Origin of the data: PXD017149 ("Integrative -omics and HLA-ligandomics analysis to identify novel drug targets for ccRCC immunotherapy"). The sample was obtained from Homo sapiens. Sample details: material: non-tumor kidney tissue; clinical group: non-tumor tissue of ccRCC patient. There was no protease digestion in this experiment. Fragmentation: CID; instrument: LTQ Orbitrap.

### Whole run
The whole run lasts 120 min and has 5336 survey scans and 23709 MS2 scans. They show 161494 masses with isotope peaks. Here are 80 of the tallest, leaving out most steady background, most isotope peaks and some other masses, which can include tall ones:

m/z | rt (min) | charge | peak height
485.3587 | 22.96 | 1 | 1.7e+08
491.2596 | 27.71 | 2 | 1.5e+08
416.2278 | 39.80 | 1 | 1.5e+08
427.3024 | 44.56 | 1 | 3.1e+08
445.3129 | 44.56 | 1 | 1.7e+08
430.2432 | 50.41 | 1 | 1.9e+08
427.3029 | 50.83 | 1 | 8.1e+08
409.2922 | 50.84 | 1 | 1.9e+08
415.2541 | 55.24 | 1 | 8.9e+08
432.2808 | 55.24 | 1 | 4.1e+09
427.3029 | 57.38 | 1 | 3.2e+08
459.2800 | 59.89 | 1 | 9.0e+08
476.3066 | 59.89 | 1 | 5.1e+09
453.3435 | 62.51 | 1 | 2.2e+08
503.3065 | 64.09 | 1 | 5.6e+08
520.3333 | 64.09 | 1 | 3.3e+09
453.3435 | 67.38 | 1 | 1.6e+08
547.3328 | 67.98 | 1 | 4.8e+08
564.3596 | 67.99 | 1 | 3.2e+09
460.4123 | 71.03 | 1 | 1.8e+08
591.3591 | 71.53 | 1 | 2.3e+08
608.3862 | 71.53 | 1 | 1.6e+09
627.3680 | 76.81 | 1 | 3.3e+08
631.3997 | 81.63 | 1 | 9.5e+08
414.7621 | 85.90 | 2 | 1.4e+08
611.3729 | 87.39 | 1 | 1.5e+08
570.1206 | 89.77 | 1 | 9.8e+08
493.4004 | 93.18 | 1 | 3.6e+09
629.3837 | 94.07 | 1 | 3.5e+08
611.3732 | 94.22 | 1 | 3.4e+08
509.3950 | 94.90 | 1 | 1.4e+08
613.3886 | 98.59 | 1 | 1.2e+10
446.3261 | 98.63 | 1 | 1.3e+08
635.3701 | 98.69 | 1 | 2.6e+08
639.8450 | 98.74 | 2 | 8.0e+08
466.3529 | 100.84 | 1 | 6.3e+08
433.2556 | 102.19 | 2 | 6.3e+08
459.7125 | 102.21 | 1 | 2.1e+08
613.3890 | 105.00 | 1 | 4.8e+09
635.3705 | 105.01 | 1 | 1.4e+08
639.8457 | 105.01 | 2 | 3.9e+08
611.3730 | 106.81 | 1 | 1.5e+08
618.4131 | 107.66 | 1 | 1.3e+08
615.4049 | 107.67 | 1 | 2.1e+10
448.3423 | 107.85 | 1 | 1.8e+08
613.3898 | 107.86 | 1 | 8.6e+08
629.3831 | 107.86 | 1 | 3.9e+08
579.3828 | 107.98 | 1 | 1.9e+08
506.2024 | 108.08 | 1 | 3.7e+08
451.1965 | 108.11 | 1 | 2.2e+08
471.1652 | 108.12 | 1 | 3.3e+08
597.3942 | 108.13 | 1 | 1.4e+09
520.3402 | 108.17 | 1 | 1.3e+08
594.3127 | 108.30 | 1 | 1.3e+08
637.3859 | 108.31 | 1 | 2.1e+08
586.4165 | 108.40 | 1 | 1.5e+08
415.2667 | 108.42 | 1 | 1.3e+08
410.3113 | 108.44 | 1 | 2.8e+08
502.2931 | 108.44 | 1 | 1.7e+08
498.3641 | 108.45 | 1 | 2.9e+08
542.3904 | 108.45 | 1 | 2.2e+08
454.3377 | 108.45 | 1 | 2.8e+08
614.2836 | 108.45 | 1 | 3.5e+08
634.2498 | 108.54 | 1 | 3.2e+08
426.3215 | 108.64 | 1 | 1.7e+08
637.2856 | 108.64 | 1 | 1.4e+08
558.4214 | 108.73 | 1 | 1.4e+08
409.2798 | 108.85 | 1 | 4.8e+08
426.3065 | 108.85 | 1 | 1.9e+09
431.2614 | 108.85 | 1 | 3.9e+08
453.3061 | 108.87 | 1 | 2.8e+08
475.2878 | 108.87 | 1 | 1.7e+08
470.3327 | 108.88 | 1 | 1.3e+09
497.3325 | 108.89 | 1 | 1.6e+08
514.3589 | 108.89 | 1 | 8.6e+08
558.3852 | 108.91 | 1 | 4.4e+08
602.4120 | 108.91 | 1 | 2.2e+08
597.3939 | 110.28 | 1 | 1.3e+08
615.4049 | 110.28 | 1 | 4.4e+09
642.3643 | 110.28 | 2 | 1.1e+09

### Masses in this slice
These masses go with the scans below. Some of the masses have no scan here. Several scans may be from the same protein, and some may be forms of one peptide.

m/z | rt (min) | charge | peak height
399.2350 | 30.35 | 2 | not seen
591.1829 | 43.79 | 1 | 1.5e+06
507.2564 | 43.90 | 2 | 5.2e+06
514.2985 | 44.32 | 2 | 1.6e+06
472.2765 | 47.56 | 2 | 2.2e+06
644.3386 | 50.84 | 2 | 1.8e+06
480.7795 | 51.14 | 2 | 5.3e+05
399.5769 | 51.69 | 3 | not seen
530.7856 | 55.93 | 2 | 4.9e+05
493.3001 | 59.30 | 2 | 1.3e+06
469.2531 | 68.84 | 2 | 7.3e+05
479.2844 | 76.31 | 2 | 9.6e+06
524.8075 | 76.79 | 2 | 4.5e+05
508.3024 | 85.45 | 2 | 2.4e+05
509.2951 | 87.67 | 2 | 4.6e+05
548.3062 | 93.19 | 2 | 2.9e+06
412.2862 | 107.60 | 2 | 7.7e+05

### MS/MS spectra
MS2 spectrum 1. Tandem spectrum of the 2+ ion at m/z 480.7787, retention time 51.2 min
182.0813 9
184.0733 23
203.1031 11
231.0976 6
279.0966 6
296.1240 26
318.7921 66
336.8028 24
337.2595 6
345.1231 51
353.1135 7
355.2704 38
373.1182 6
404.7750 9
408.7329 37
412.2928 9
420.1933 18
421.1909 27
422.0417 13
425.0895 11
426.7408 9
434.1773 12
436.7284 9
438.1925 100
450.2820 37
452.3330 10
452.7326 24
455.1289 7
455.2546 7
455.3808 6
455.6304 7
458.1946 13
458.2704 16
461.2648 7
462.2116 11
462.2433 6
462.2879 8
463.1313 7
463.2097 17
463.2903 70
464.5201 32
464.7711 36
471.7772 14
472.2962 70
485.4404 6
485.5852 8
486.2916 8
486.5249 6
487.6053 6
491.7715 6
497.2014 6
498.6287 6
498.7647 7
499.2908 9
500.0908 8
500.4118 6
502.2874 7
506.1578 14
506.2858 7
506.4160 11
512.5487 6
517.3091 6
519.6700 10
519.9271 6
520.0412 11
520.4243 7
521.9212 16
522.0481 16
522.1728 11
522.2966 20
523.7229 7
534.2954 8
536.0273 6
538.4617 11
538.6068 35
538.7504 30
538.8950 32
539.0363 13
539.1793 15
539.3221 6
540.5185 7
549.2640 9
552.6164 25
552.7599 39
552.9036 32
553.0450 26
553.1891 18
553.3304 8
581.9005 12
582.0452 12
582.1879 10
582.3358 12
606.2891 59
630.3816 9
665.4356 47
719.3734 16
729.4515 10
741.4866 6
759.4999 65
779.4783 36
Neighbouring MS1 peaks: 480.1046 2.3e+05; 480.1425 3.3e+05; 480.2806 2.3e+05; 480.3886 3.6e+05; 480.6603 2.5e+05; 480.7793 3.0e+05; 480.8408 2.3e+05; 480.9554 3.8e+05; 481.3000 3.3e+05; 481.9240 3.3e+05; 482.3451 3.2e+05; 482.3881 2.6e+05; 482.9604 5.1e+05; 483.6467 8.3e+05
Match: KLLGPGVNY
Match confidence: confident
Peaks accounted for: y1 at 182.0813, y2-NH3 at 279.0966, y2 at 296.1240, b3-H2O at 337.2595, b3 at 355.2704, b4 at 412.2928, parent-H2O++ at 471.7772, y5 at 549.2640, y6 at 606.2891, b7 at 665.4356, y7 at 719.3734, b8 at 779.4783

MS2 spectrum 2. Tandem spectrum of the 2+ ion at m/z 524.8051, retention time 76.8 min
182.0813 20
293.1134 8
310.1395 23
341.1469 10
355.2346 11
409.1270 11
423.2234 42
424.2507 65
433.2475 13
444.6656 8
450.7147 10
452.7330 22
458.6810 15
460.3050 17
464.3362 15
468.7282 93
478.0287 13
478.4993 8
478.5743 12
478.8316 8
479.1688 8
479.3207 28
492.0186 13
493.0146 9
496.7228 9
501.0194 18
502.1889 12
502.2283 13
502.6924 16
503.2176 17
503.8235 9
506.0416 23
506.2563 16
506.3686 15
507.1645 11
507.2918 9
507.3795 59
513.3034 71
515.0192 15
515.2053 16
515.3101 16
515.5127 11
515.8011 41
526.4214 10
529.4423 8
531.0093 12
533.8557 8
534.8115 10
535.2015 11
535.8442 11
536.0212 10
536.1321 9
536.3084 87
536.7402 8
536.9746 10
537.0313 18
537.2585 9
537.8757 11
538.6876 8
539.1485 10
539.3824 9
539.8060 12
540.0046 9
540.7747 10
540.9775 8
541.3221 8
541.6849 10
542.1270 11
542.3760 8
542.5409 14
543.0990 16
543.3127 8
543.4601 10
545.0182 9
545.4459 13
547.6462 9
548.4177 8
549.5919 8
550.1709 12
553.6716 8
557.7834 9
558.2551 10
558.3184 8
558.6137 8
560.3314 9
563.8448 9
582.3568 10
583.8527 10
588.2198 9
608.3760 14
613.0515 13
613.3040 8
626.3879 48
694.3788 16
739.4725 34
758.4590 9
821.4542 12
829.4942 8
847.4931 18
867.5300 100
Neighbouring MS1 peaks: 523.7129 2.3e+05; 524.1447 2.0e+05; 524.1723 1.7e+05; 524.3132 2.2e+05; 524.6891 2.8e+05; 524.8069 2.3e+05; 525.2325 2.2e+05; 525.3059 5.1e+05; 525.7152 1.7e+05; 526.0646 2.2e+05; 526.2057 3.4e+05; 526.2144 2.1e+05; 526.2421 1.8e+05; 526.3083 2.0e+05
Match: LLQGTILQY
Match confidence: confident
Peaks accounted for: y1 at 182.0813, y2-NH3 at 293.1134, y2 at 310.1395, b3 at 355.2346, y3 at 423.2234, b5 at 513.3034, parent-H2O++ at 515.8011, y4 at 536.3084, b6-H2O at 608.3760, b6 at 626.3879, y6 at 694.3788, b7 at 739.4725, b8 at 867.5300

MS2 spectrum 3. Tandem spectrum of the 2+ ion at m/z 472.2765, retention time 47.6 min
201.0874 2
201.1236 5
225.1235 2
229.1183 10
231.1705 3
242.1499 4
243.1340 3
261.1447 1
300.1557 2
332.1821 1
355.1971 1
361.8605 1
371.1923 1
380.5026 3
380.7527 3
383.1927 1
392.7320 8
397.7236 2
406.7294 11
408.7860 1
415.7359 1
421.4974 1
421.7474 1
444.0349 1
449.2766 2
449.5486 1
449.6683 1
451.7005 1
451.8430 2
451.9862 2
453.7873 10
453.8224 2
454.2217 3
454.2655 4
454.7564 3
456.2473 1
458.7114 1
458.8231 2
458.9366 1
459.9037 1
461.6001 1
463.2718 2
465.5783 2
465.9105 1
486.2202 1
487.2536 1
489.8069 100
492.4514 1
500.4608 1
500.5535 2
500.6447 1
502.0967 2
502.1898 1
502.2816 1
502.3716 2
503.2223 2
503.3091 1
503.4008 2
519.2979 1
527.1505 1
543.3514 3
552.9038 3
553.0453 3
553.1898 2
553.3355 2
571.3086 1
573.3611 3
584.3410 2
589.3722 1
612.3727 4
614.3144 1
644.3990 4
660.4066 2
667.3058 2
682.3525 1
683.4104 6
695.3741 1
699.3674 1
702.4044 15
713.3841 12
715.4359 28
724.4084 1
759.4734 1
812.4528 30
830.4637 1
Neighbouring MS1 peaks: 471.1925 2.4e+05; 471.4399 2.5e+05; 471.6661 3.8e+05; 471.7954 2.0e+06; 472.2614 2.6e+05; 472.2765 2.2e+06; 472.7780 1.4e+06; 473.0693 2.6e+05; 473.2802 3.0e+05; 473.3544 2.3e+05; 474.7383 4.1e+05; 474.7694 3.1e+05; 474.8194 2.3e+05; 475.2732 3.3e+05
Match: VEAADKVVL
Match confidence: confident
Peaks accounted for: a2 at 201.1236, b2 at 229.1183, y2 at 231.1705, b3 at 300.1557, b4 at 371.1923, b8-H2O++ at 397.7236, b8++ at 406.7294, parent-H2O++ at 463.2718, b5 at 486.2202, y5 at 573.3611, b6 at 614.3144, y6 at 644.3990, b7-H2O at 695.3741, b7 at 713.3841, y7 at 715.4359, b8 at 812.4528

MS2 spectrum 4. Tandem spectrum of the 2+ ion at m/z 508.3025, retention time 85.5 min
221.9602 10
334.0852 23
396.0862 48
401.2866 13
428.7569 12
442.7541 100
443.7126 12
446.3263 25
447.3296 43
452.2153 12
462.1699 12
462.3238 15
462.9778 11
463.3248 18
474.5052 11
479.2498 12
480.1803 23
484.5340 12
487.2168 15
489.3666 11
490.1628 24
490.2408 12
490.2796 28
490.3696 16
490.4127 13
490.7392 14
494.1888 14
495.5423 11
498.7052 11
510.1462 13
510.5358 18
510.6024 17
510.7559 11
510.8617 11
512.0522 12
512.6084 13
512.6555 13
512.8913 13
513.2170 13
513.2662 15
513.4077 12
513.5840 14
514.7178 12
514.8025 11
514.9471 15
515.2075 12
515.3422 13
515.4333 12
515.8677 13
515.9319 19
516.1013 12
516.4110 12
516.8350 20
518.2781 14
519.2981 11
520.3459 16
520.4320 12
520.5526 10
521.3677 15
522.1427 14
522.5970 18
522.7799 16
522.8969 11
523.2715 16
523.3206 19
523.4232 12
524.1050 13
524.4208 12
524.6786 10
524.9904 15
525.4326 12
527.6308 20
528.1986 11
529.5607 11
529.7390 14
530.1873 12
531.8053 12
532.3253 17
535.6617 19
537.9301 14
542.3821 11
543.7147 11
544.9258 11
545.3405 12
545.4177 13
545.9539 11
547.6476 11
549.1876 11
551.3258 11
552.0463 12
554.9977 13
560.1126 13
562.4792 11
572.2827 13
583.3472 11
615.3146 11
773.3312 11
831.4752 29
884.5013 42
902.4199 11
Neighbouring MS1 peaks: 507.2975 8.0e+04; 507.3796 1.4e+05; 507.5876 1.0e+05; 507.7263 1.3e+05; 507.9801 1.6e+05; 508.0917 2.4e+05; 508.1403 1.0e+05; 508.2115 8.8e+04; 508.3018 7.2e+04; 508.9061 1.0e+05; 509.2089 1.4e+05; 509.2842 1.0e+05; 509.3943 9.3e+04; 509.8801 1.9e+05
Match: ALADLMLRL
Match confidence: fairly confident
Peaks accounted for: y3 at 401.2866, b8++ at 442.7541, y4 at 532.3253, b6 at 615.3146, y7 at 831.4752, b8 at 884.5013

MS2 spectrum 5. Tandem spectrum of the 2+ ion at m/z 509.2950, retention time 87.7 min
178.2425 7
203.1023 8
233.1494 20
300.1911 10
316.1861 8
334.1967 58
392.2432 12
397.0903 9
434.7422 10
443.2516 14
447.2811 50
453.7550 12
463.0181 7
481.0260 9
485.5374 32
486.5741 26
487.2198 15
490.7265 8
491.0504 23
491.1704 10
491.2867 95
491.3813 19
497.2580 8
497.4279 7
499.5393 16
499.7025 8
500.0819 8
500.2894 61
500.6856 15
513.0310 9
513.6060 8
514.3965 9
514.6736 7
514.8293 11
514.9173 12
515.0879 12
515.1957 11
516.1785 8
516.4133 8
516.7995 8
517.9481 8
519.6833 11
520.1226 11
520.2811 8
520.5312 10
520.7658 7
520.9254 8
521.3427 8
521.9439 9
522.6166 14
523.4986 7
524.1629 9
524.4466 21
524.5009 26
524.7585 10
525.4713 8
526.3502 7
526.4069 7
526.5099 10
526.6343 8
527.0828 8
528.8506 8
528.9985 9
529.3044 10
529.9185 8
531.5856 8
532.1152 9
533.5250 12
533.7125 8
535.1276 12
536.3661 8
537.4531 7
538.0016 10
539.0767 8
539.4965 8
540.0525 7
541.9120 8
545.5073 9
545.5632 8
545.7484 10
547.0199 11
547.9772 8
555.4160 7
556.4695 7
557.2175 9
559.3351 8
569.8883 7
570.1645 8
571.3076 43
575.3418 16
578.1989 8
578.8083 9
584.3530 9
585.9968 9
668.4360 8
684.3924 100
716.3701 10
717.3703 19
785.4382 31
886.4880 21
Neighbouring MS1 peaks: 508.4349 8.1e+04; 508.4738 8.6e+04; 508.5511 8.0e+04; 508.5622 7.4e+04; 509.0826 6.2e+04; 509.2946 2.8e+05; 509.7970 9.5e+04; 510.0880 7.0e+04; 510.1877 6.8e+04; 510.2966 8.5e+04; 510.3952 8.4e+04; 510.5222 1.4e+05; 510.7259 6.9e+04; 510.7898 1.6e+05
Match: LSIEQLTTL
Match confidence: confident
Peaks accounted for: y2 at 233.1494, y3-H2O at 316.1861, y3 at 334.1967, b4 at 443.2516, y4 at 447.2811, parent-H2O++ at 500.2894, b5 at 571.3076, y5 at 575.3418, b6 at 684.3924, b7 at 785.4382, b8 at 886.4880

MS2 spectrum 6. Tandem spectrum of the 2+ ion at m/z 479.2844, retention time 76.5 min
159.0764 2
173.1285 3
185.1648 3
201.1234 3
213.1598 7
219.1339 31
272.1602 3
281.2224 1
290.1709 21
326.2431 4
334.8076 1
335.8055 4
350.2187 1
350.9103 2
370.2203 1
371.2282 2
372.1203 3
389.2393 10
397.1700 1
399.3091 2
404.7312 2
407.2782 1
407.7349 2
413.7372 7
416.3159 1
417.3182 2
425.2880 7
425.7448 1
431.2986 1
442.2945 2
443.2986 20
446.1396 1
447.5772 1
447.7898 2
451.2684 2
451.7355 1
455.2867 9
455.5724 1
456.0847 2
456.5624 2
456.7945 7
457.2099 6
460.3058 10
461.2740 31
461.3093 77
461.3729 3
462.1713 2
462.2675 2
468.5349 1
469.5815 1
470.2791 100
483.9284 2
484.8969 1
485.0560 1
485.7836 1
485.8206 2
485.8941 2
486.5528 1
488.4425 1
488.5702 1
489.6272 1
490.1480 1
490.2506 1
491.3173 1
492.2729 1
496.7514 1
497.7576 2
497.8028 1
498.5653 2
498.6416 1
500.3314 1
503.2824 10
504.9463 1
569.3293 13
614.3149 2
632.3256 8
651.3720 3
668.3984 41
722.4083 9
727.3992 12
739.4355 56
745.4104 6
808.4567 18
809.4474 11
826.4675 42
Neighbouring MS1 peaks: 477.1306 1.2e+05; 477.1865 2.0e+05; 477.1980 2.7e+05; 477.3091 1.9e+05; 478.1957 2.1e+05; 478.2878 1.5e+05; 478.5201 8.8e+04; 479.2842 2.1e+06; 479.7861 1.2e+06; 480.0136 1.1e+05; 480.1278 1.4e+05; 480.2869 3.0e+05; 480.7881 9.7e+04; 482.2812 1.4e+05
Match: VLIENVASL
Match confidence: confident
Peaks accounted for: internal AS at 159.0764, a2 at 185.1648, y2-H2O at 201.1234, b2 at 213.1598, y2 at 219.1339, y3-H2O at 272.1602, y3 at 290.1709, b3 at 326.2431, y4-H2O at 371.2282, y4 at 389.2393, b4 at 455.2867, parent-H2O++ at 470.2791, y5 at 503.2824, b5 at 569.3293, y6-H2O at 614.3149, y6 at 632.3256, b6-NH3 at 651.3720, b6 at 668.3984, b7-NH3 at 722.4083, y7-H2O at 727.3992, b7 at 739.4355, y7 at 745.4104, b8-H2O at 808.4567, b8-NH3 at 809.4474, b8 at 826.4675

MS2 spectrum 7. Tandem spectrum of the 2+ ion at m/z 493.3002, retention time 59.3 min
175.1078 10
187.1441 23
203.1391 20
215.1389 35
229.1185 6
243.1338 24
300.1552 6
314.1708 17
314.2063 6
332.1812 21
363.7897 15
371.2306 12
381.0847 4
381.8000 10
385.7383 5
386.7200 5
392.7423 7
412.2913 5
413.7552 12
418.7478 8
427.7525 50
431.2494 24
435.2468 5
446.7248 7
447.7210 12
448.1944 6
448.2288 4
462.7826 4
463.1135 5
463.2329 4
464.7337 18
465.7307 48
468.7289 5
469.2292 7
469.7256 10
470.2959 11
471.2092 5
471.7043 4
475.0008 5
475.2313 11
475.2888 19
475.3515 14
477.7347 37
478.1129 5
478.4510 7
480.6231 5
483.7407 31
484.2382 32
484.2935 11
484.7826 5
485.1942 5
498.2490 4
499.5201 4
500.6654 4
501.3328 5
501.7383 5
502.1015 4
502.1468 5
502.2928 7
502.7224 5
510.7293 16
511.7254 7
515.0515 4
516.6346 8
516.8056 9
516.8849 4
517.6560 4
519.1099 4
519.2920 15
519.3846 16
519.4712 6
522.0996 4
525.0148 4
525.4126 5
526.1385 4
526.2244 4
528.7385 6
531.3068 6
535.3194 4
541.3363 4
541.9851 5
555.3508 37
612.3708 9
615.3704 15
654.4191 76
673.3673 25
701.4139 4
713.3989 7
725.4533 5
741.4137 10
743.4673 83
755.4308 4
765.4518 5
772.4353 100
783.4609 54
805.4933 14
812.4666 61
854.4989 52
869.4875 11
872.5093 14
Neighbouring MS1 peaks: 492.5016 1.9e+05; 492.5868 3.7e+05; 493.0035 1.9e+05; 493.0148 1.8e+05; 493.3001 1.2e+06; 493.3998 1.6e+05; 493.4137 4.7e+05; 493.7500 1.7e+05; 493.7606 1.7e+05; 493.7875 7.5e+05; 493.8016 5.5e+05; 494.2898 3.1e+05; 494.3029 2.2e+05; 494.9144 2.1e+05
Match: IEKLAVEAL
Match confidence: confident
Peaks accounted for: y2 at 203.1391, a2 at 215.1389, internal VE at 229.1185, b2 at 243.1338, internal AVE at 300.1552, y3-H2O at 314.1708, y3 at 332.1812, b3 at 371.2306, internal KLAV at 412.2913, b8-H2O++ at 418.7478, b8++ at 427.7525, y4 at 431.2494, parent-H2O++ at 484.2935, parent-NH3++ at 484.7826, y5 at 502.2928, b5 at 555.3508, y6 at 615.3704, b6 at 654.4191, y7-H2O at 725.4533, y7 at 743.4673, b7-H2O at 765.4518, b7 at 783.4609, b8 at 854.4989, y8 at 872.5093

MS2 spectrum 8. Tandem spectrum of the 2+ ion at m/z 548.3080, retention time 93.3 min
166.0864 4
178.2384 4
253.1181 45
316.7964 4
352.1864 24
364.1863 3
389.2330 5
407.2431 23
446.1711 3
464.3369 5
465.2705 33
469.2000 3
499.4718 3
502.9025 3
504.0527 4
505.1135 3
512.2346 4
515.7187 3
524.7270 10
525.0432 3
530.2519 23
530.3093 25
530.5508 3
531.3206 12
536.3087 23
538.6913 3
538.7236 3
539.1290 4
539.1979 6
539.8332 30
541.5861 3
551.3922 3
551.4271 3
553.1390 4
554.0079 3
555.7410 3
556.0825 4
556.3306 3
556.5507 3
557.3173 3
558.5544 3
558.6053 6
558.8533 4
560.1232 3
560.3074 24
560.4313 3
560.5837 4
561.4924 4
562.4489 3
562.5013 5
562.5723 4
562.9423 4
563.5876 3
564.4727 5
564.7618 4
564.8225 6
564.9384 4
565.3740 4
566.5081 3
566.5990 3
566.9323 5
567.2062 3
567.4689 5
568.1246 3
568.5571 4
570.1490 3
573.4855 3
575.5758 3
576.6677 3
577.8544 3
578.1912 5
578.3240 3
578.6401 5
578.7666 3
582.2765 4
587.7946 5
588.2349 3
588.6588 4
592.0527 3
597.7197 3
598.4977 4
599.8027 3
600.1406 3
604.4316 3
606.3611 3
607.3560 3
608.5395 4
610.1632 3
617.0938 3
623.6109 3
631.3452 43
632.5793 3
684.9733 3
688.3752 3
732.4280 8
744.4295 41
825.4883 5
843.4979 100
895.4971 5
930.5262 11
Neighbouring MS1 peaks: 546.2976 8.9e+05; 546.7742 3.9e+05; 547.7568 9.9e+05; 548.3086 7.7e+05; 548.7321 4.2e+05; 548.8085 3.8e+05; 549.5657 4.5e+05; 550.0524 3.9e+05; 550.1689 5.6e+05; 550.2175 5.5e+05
Match: TVYPVALVSF
Match confidence: confident
Peaks accounted for: y1 at 166.0864, y2 at 253.1181, y3 at 352.1864, b3 at 364.1863, y4 at 465.2705, y5 at 536.3087, b5 at 560.3074, b6 at 631.3452, y7 at 732.4280, b7 at 744.4295, b8-H2O at 825.4883, b8 at 843.4979, y8 at 895.4971, b9 at 930.5262

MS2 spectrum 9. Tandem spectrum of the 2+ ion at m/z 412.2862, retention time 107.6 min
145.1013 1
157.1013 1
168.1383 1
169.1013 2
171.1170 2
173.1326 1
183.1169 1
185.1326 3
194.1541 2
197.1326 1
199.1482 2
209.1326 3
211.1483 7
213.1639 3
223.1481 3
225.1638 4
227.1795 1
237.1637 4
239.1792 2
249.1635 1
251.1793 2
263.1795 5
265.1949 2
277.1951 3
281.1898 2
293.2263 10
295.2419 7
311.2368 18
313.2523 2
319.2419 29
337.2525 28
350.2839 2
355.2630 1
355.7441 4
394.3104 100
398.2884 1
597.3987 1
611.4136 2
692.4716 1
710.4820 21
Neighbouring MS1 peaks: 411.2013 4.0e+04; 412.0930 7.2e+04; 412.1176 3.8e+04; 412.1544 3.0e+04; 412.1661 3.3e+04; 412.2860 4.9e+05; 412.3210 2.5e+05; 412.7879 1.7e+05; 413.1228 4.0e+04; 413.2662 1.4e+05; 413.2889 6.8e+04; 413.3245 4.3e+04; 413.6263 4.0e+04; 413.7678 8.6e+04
Match: LVIPLGVL
Match confidence: leaning
Peaks accounted for: b2 at 213.1639, y6 at 611.4136, b7 at 692.4716, y7 at 710.4820

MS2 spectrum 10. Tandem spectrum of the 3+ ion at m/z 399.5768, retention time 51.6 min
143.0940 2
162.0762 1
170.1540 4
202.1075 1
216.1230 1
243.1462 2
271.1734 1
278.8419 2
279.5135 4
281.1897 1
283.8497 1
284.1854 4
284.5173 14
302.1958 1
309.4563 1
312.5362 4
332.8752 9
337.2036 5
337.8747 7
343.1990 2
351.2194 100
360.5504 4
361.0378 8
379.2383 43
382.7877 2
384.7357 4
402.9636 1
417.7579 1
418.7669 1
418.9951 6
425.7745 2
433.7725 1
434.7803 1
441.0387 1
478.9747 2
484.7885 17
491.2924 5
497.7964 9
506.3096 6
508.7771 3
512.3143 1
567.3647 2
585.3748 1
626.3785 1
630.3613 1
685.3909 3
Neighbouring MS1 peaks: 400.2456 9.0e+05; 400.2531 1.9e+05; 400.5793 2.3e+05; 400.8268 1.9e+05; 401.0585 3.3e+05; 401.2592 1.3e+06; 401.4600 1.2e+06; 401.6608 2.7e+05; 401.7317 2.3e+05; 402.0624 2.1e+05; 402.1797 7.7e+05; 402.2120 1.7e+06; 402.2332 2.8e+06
Match: not identified

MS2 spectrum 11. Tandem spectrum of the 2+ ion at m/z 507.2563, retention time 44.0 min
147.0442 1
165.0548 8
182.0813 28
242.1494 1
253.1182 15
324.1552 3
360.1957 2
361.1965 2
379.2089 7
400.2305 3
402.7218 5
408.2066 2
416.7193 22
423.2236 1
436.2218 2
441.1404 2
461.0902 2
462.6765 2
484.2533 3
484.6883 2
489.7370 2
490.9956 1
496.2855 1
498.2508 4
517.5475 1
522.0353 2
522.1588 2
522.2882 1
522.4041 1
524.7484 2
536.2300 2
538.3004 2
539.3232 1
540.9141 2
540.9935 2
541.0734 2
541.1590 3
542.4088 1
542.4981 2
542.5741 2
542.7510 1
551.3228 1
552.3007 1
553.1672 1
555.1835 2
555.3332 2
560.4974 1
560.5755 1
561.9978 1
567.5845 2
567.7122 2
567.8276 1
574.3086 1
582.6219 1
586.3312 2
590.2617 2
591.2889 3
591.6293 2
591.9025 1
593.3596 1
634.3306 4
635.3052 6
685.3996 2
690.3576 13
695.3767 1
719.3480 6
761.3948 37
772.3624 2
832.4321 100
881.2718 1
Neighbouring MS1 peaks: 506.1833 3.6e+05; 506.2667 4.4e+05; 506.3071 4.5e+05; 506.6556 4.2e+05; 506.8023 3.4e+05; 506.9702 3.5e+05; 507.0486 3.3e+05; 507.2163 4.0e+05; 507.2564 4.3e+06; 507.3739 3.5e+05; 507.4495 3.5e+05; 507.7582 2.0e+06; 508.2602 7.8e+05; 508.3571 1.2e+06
Match: LQHPDVAAY
Match confidence: confident
Peaks accounted for: y1 at 182.0813, b2 at 242.1494, y2 at 253.1182, y3 at 324.1552, b3-H2O at 361.1965, b3 at 379.2089, b8-NH3++ at 408.2066, b8++ at 416.7193, y4 at 423.2236, parent-H2O++ at 498.2508, b5 at 591.2889, y6 at 635.3052, b6 at 690.3576, b7 at 761.3948, y7 at 772.3624, b8 at 832.4321

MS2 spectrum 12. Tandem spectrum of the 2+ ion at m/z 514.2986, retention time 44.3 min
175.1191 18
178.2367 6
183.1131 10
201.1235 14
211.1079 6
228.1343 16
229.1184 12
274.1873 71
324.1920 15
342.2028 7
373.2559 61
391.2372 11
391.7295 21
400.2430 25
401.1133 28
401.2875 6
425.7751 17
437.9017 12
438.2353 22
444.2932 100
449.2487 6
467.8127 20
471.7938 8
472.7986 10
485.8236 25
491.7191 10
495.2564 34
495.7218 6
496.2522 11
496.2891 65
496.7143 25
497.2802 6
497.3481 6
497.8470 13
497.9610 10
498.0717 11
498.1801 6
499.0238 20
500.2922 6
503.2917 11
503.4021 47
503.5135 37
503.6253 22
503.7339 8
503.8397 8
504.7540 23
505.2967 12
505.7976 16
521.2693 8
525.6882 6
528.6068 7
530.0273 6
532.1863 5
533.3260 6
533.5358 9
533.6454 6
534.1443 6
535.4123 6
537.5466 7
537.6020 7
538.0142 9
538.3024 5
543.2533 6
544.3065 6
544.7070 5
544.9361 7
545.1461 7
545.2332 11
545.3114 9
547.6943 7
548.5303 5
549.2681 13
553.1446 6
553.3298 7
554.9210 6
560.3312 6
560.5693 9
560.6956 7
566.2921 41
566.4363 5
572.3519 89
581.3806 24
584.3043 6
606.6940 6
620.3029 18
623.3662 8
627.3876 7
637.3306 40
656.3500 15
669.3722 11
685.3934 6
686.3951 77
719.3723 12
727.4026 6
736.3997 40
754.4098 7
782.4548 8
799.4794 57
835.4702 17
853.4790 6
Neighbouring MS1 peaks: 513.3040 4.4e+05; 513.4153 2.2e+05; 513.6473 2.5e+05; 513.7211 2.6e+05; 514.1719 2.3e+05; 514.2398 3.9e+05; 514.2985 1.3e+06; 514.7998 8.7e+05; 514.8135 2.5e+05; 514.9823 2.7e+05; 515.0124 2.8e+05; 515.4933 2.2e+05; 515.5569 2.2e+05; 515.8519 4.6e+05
Match: EVLNGAAVVR
Match confidence: confident
Peaks accounted for: y1 at 175.1191, a2 at 201.1235, b2-H2O at 211.1079, internal LN at 228.1343, b2 at 229.1184, y2 at 274.1873, b3-H2O at 324.1920, b3 at 342.2028, y3 at 373.2559, y8-NH3++ at 391.7295, y8++ at 400.2430, b4-H2O at 438.2353, y4 at 444.2932, b5-H2O at 495.2564, parent-H2O++ at 505.2967, b6-H2O at 566.2921, y6 at 572.3519, b6 at 584.3043, b7-H2O at 637.3306, y7-NH3 at 669.3722, y7 at 686.3951, b8-H2O at 736.3997, b8 at 754.4098, y8-NH3 at 782.4548, y8 at 799.4794, b9-H2O at 835.4702, b9 at 853.4790

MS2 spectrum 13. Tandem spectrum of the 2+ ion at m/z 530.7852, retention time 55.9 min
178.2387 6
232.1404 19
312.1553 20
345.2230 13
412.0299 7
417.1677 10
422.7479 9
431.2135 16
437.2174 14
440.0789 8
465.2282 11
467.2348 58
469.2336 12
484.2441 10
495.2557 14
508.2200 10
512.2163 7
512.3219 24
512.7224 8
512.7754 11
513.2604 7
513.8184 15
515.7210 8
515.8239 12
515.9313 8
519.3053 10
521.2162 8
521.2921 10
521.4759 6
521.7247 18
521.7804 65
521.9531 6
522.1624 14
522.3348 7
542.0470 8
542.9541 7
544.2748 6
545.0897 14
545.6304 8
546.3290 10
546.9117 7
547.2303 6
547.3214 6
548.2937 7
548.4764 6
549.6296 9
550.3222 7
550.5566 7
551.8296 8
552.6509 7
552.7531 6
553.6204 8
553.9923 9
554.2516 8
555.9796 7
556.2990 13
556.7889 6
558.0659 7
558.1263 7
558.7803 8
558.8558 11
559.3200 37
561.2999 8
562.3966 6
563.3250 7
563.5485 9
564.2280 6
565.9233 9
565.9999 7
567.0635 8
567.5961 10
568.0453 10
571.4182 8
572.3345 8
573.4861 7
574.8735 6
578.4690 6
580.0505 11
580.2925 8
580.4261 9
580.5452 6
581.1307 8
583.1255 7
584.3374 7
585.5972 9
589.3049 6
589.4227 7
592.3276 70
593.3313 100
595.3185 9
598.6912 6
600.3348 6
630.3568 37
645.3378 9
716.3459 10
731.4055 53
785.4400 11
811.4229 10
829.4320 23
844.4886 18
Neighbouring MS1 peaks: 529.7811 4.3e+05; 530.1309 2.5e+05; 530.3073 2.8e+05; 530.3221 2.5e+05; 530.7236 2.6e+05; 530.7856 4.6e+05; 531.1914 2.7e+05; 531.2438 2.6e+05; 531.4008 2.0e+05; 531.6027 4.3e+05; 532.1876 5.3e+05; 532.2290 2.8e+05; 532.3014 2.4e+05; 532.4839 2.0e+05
Match: DTLTADVIGR
Match confidence: confident
Peaks accounted for: y2 at 232.1404, b3-H2O at 312.1553, y3 at 345.2230, y8++ at 422.7479, b4 at 431.2135, b5-H2O at 484.2441, parent-H2O++ at 521.7804, y5 at 559.3200, y6 at 630.3568, b7 at 716.3459, y7 at 731.4055, b8-H2O at 811.4229, b8 at 829.4320, y8 at 844.4886

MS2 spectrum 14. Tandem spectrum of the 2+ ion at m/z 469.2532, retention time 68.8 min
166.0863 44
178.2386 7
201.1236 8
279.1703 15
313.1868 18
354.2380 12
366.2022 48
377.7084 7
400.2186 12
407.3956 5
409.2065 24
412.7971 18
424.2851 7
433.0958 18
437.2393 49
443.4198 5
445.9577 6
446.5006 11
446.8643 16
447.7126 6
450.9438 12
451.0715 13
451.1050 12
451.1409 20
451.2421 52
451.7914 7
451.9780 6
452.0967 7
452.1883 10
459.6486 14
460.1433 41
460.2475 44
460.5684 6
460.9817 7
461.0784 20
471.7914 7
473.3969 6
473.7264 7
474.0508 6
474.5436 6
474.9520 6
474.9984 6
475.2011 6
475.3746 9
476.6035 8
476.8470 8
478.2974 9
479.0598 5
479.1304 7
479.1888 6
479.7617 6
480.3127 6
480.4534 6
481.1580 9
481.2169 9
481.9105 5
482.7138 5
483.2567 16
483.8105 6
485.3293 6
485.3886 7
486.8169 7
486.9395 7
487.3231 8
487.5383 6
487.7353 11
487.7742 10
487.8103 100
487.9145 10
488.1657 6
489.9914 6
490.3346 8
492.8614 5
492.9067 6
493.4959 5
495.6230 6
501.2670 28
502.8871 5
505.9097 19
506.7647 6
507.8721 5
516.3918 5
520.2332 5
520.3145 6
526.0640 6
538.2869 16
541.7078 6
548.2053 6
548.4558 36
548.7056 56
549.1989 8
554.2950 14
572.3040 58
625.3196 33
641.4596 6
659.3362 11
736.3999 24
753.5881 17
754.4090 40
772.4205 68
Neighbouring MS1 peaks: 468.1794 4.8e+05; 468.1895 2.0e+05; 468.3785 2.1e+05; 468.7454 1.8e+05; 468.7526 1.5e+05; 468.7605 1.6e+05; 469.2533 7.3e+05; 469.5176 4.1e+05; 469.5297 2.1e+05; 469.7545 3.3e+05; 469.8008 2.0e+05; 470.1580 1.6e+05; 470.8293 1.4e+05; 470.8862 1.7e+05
Match: ALQSTASLF
Match confidence: confident
Peaks accounted for: y1 at 166.0863, y2 at 279.1703, b3 at 313.1868, y3 at 366.2022, b4 at 400.2186, y4 at 437.2393, parent-H2O++ at 460.2475, b5-H2O at 483.2567, b5 at 501.2670, y5 at 538.2869, b6-H2O at 554.2950, b6 at 572.3040, y6 at 625.3196, b7 at 659.3362, b8-H2O at 754.4090, b8 at 772.4205

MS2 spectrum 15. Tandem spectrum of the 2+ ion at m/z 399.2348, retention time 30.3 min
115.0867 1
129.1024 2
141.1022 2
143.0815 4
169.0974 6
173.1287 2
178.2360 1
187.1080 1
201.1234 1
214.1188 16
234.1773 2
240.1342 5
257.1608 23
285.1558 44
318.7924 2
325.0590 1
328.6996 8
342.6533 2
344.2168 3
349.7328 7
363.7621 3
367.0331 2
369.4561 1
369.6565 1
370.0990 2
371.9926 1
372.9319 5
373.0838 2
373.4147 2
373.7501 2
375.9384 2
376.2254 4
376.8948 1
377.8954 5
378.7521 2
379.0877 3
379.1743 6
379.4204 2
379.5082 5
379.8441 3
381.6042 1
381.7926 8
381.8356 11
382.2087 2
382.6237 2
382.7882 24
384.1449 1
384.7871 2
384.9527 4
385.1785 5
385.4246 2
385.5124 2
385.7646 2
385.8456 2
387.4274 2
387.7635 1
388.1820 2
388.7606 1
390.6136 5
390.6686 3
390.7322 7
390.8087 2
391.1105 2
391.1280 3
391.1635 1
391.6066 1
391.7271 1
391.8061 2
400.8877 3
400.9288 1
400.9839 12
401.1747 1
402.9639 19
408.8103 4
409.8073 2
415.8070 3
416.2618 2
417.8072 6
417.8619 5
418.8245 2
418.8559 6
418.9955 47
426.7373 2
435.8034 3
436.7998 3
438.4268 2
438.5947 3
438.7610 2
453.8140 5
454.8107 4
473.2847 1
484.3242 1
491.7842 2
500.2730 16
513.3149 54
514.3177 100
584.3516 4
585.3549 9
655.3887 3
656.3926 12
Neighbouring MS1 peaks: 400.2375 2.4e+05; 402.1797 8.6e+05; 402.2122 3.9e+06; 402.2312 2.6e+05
Match: AAAAPRAVA
Match confidence: leaning
Other possibilities: AAAALPGAR (doubtful)
The fragments do not clearly separate these candidates.
Fragments explained for the leading candidate: a2 at 115.0867, b2 at 143.0815, b3 at 214.1188, internal AAP at 240.1342, y5++ at 257.1608, b4 at 285.1558, b5 at 382.2087, y4 at 416.2618, y5 at 513.3149, y6 at 584.3516, y7 at 655.3887

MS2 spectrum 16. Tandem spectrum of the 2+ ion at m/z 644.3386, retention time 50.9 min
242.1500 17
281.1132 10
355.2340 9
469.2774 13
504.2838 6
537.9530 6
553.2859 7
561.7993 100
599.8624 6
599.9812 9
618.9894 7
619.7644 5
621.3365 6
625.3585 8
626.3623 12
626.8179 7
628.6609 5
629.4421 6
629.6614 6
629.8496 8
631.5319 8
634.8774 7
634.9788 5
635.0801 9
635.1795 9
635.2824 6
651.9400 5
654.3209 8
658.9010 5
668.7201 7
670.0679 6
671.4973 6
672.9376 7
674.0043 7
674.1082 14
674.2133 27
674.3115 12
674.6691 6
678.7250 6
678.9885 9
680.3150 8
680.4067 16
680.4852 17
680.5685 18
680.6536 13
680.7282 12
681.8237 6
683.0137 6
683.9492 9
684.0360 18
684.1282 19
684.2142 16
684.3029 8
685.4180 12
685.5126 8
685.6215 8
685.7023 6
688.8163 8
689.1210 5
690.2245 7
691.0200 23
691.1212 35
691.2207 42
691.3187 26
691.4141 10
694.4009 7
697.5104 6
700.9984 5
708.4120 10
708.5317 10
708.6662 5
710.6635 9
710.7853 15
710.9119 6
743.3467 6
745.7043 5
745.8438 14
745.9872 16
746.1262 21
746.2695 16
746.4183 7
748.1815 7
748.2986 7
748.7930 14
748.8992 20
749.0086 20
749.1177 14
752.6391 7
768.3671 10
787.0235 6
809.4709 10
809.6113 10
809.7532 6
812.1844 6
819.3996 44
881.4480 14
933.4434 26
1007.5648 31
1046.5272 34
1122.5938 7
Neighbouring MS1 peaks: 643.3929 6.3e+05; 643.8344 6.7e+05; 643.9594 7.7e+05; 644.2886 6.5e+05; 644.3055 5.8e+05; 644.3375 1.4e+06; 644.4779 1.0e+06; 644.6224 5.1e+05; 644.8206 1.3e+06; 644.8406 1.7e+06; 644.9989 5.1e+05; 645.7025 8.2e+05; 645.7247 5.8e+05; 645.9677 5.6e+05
Match: IQINPQNKADF
Match confidence: confident
Peaks accounted for: b2 at 242.1500, y2 at 281.1132, b3 at 355.2340, b4 at 469.2774, b9++ at 504.2838, b10-NH3++ at 553.2859, b10++ at 561.7993, internal PQNKAD at 654.3209, y7 at 819.3996, y8 at 933.4434, b9 at 1007.5648, y9 at 1046.5272, b10 at 1122.5938

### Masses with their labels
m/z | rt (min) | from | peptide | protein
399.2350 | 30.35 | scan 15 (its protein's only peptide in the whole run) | AAAAPRAVA (uncertain) | PABPC4, if the peptide is right (rests on one peptide)
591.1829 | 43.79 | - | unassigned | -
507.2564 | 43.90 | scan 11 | LQHPDVAAY | CTNNA1
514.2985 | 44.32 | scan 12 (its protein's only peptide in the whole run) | EVLNGAAVVR | HDAC6 (rests on one peptide)
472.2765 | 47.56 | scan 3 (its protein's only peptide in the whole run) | VEAADKVVL | HIP1R (rests on one peptide)
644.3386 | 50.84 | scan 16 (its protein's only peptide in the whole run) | IQINPQNKADF | DAD1 (rests on one peptide)
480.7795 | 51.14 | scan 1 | KLLGPGVNY | STAT3
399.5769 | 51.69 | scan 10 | unassigned | -
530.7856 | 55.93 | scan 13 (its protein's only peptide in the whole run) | DTLTADVIGR | TBCE (rests on one peptide)
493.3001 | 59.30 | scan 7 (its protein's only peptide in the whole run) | IEKLAVEAL | CKB (rests on one peptide)
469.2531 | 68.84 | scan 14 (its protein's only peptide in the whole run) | ALQSTASLF | CD24 (rests on one peptide)
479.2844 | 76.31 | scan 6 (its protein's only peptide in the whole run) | VLIENVASL | GPX2 (rests on one peptide)
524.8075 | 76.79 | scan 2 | LLQGTILQY | CYFIP1 (or a close relative)
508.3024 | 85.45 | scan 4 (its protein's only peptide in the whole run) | ALADLMLRL | USHBP1 (rests on one peptide)
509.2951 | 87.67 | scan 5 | LSIEQLTTL | STAT3
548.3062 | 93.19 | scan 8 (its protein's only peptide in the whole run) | TVYPVALVSF | CLCNKA (or a close relative) (rests on one peptide)
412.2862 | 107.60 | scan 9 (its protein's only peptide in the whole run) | LVIPLGVL (uncertain) | SLC2A12, if the peptide is right (rests on one peptide)

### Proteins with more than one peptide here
- Scans 1 and 5: 2 peptides of Signal transducer and activator of transcription 3 (STAT3, P40763). These scans cover residues 520-528 and 531-539 of its 770 residues.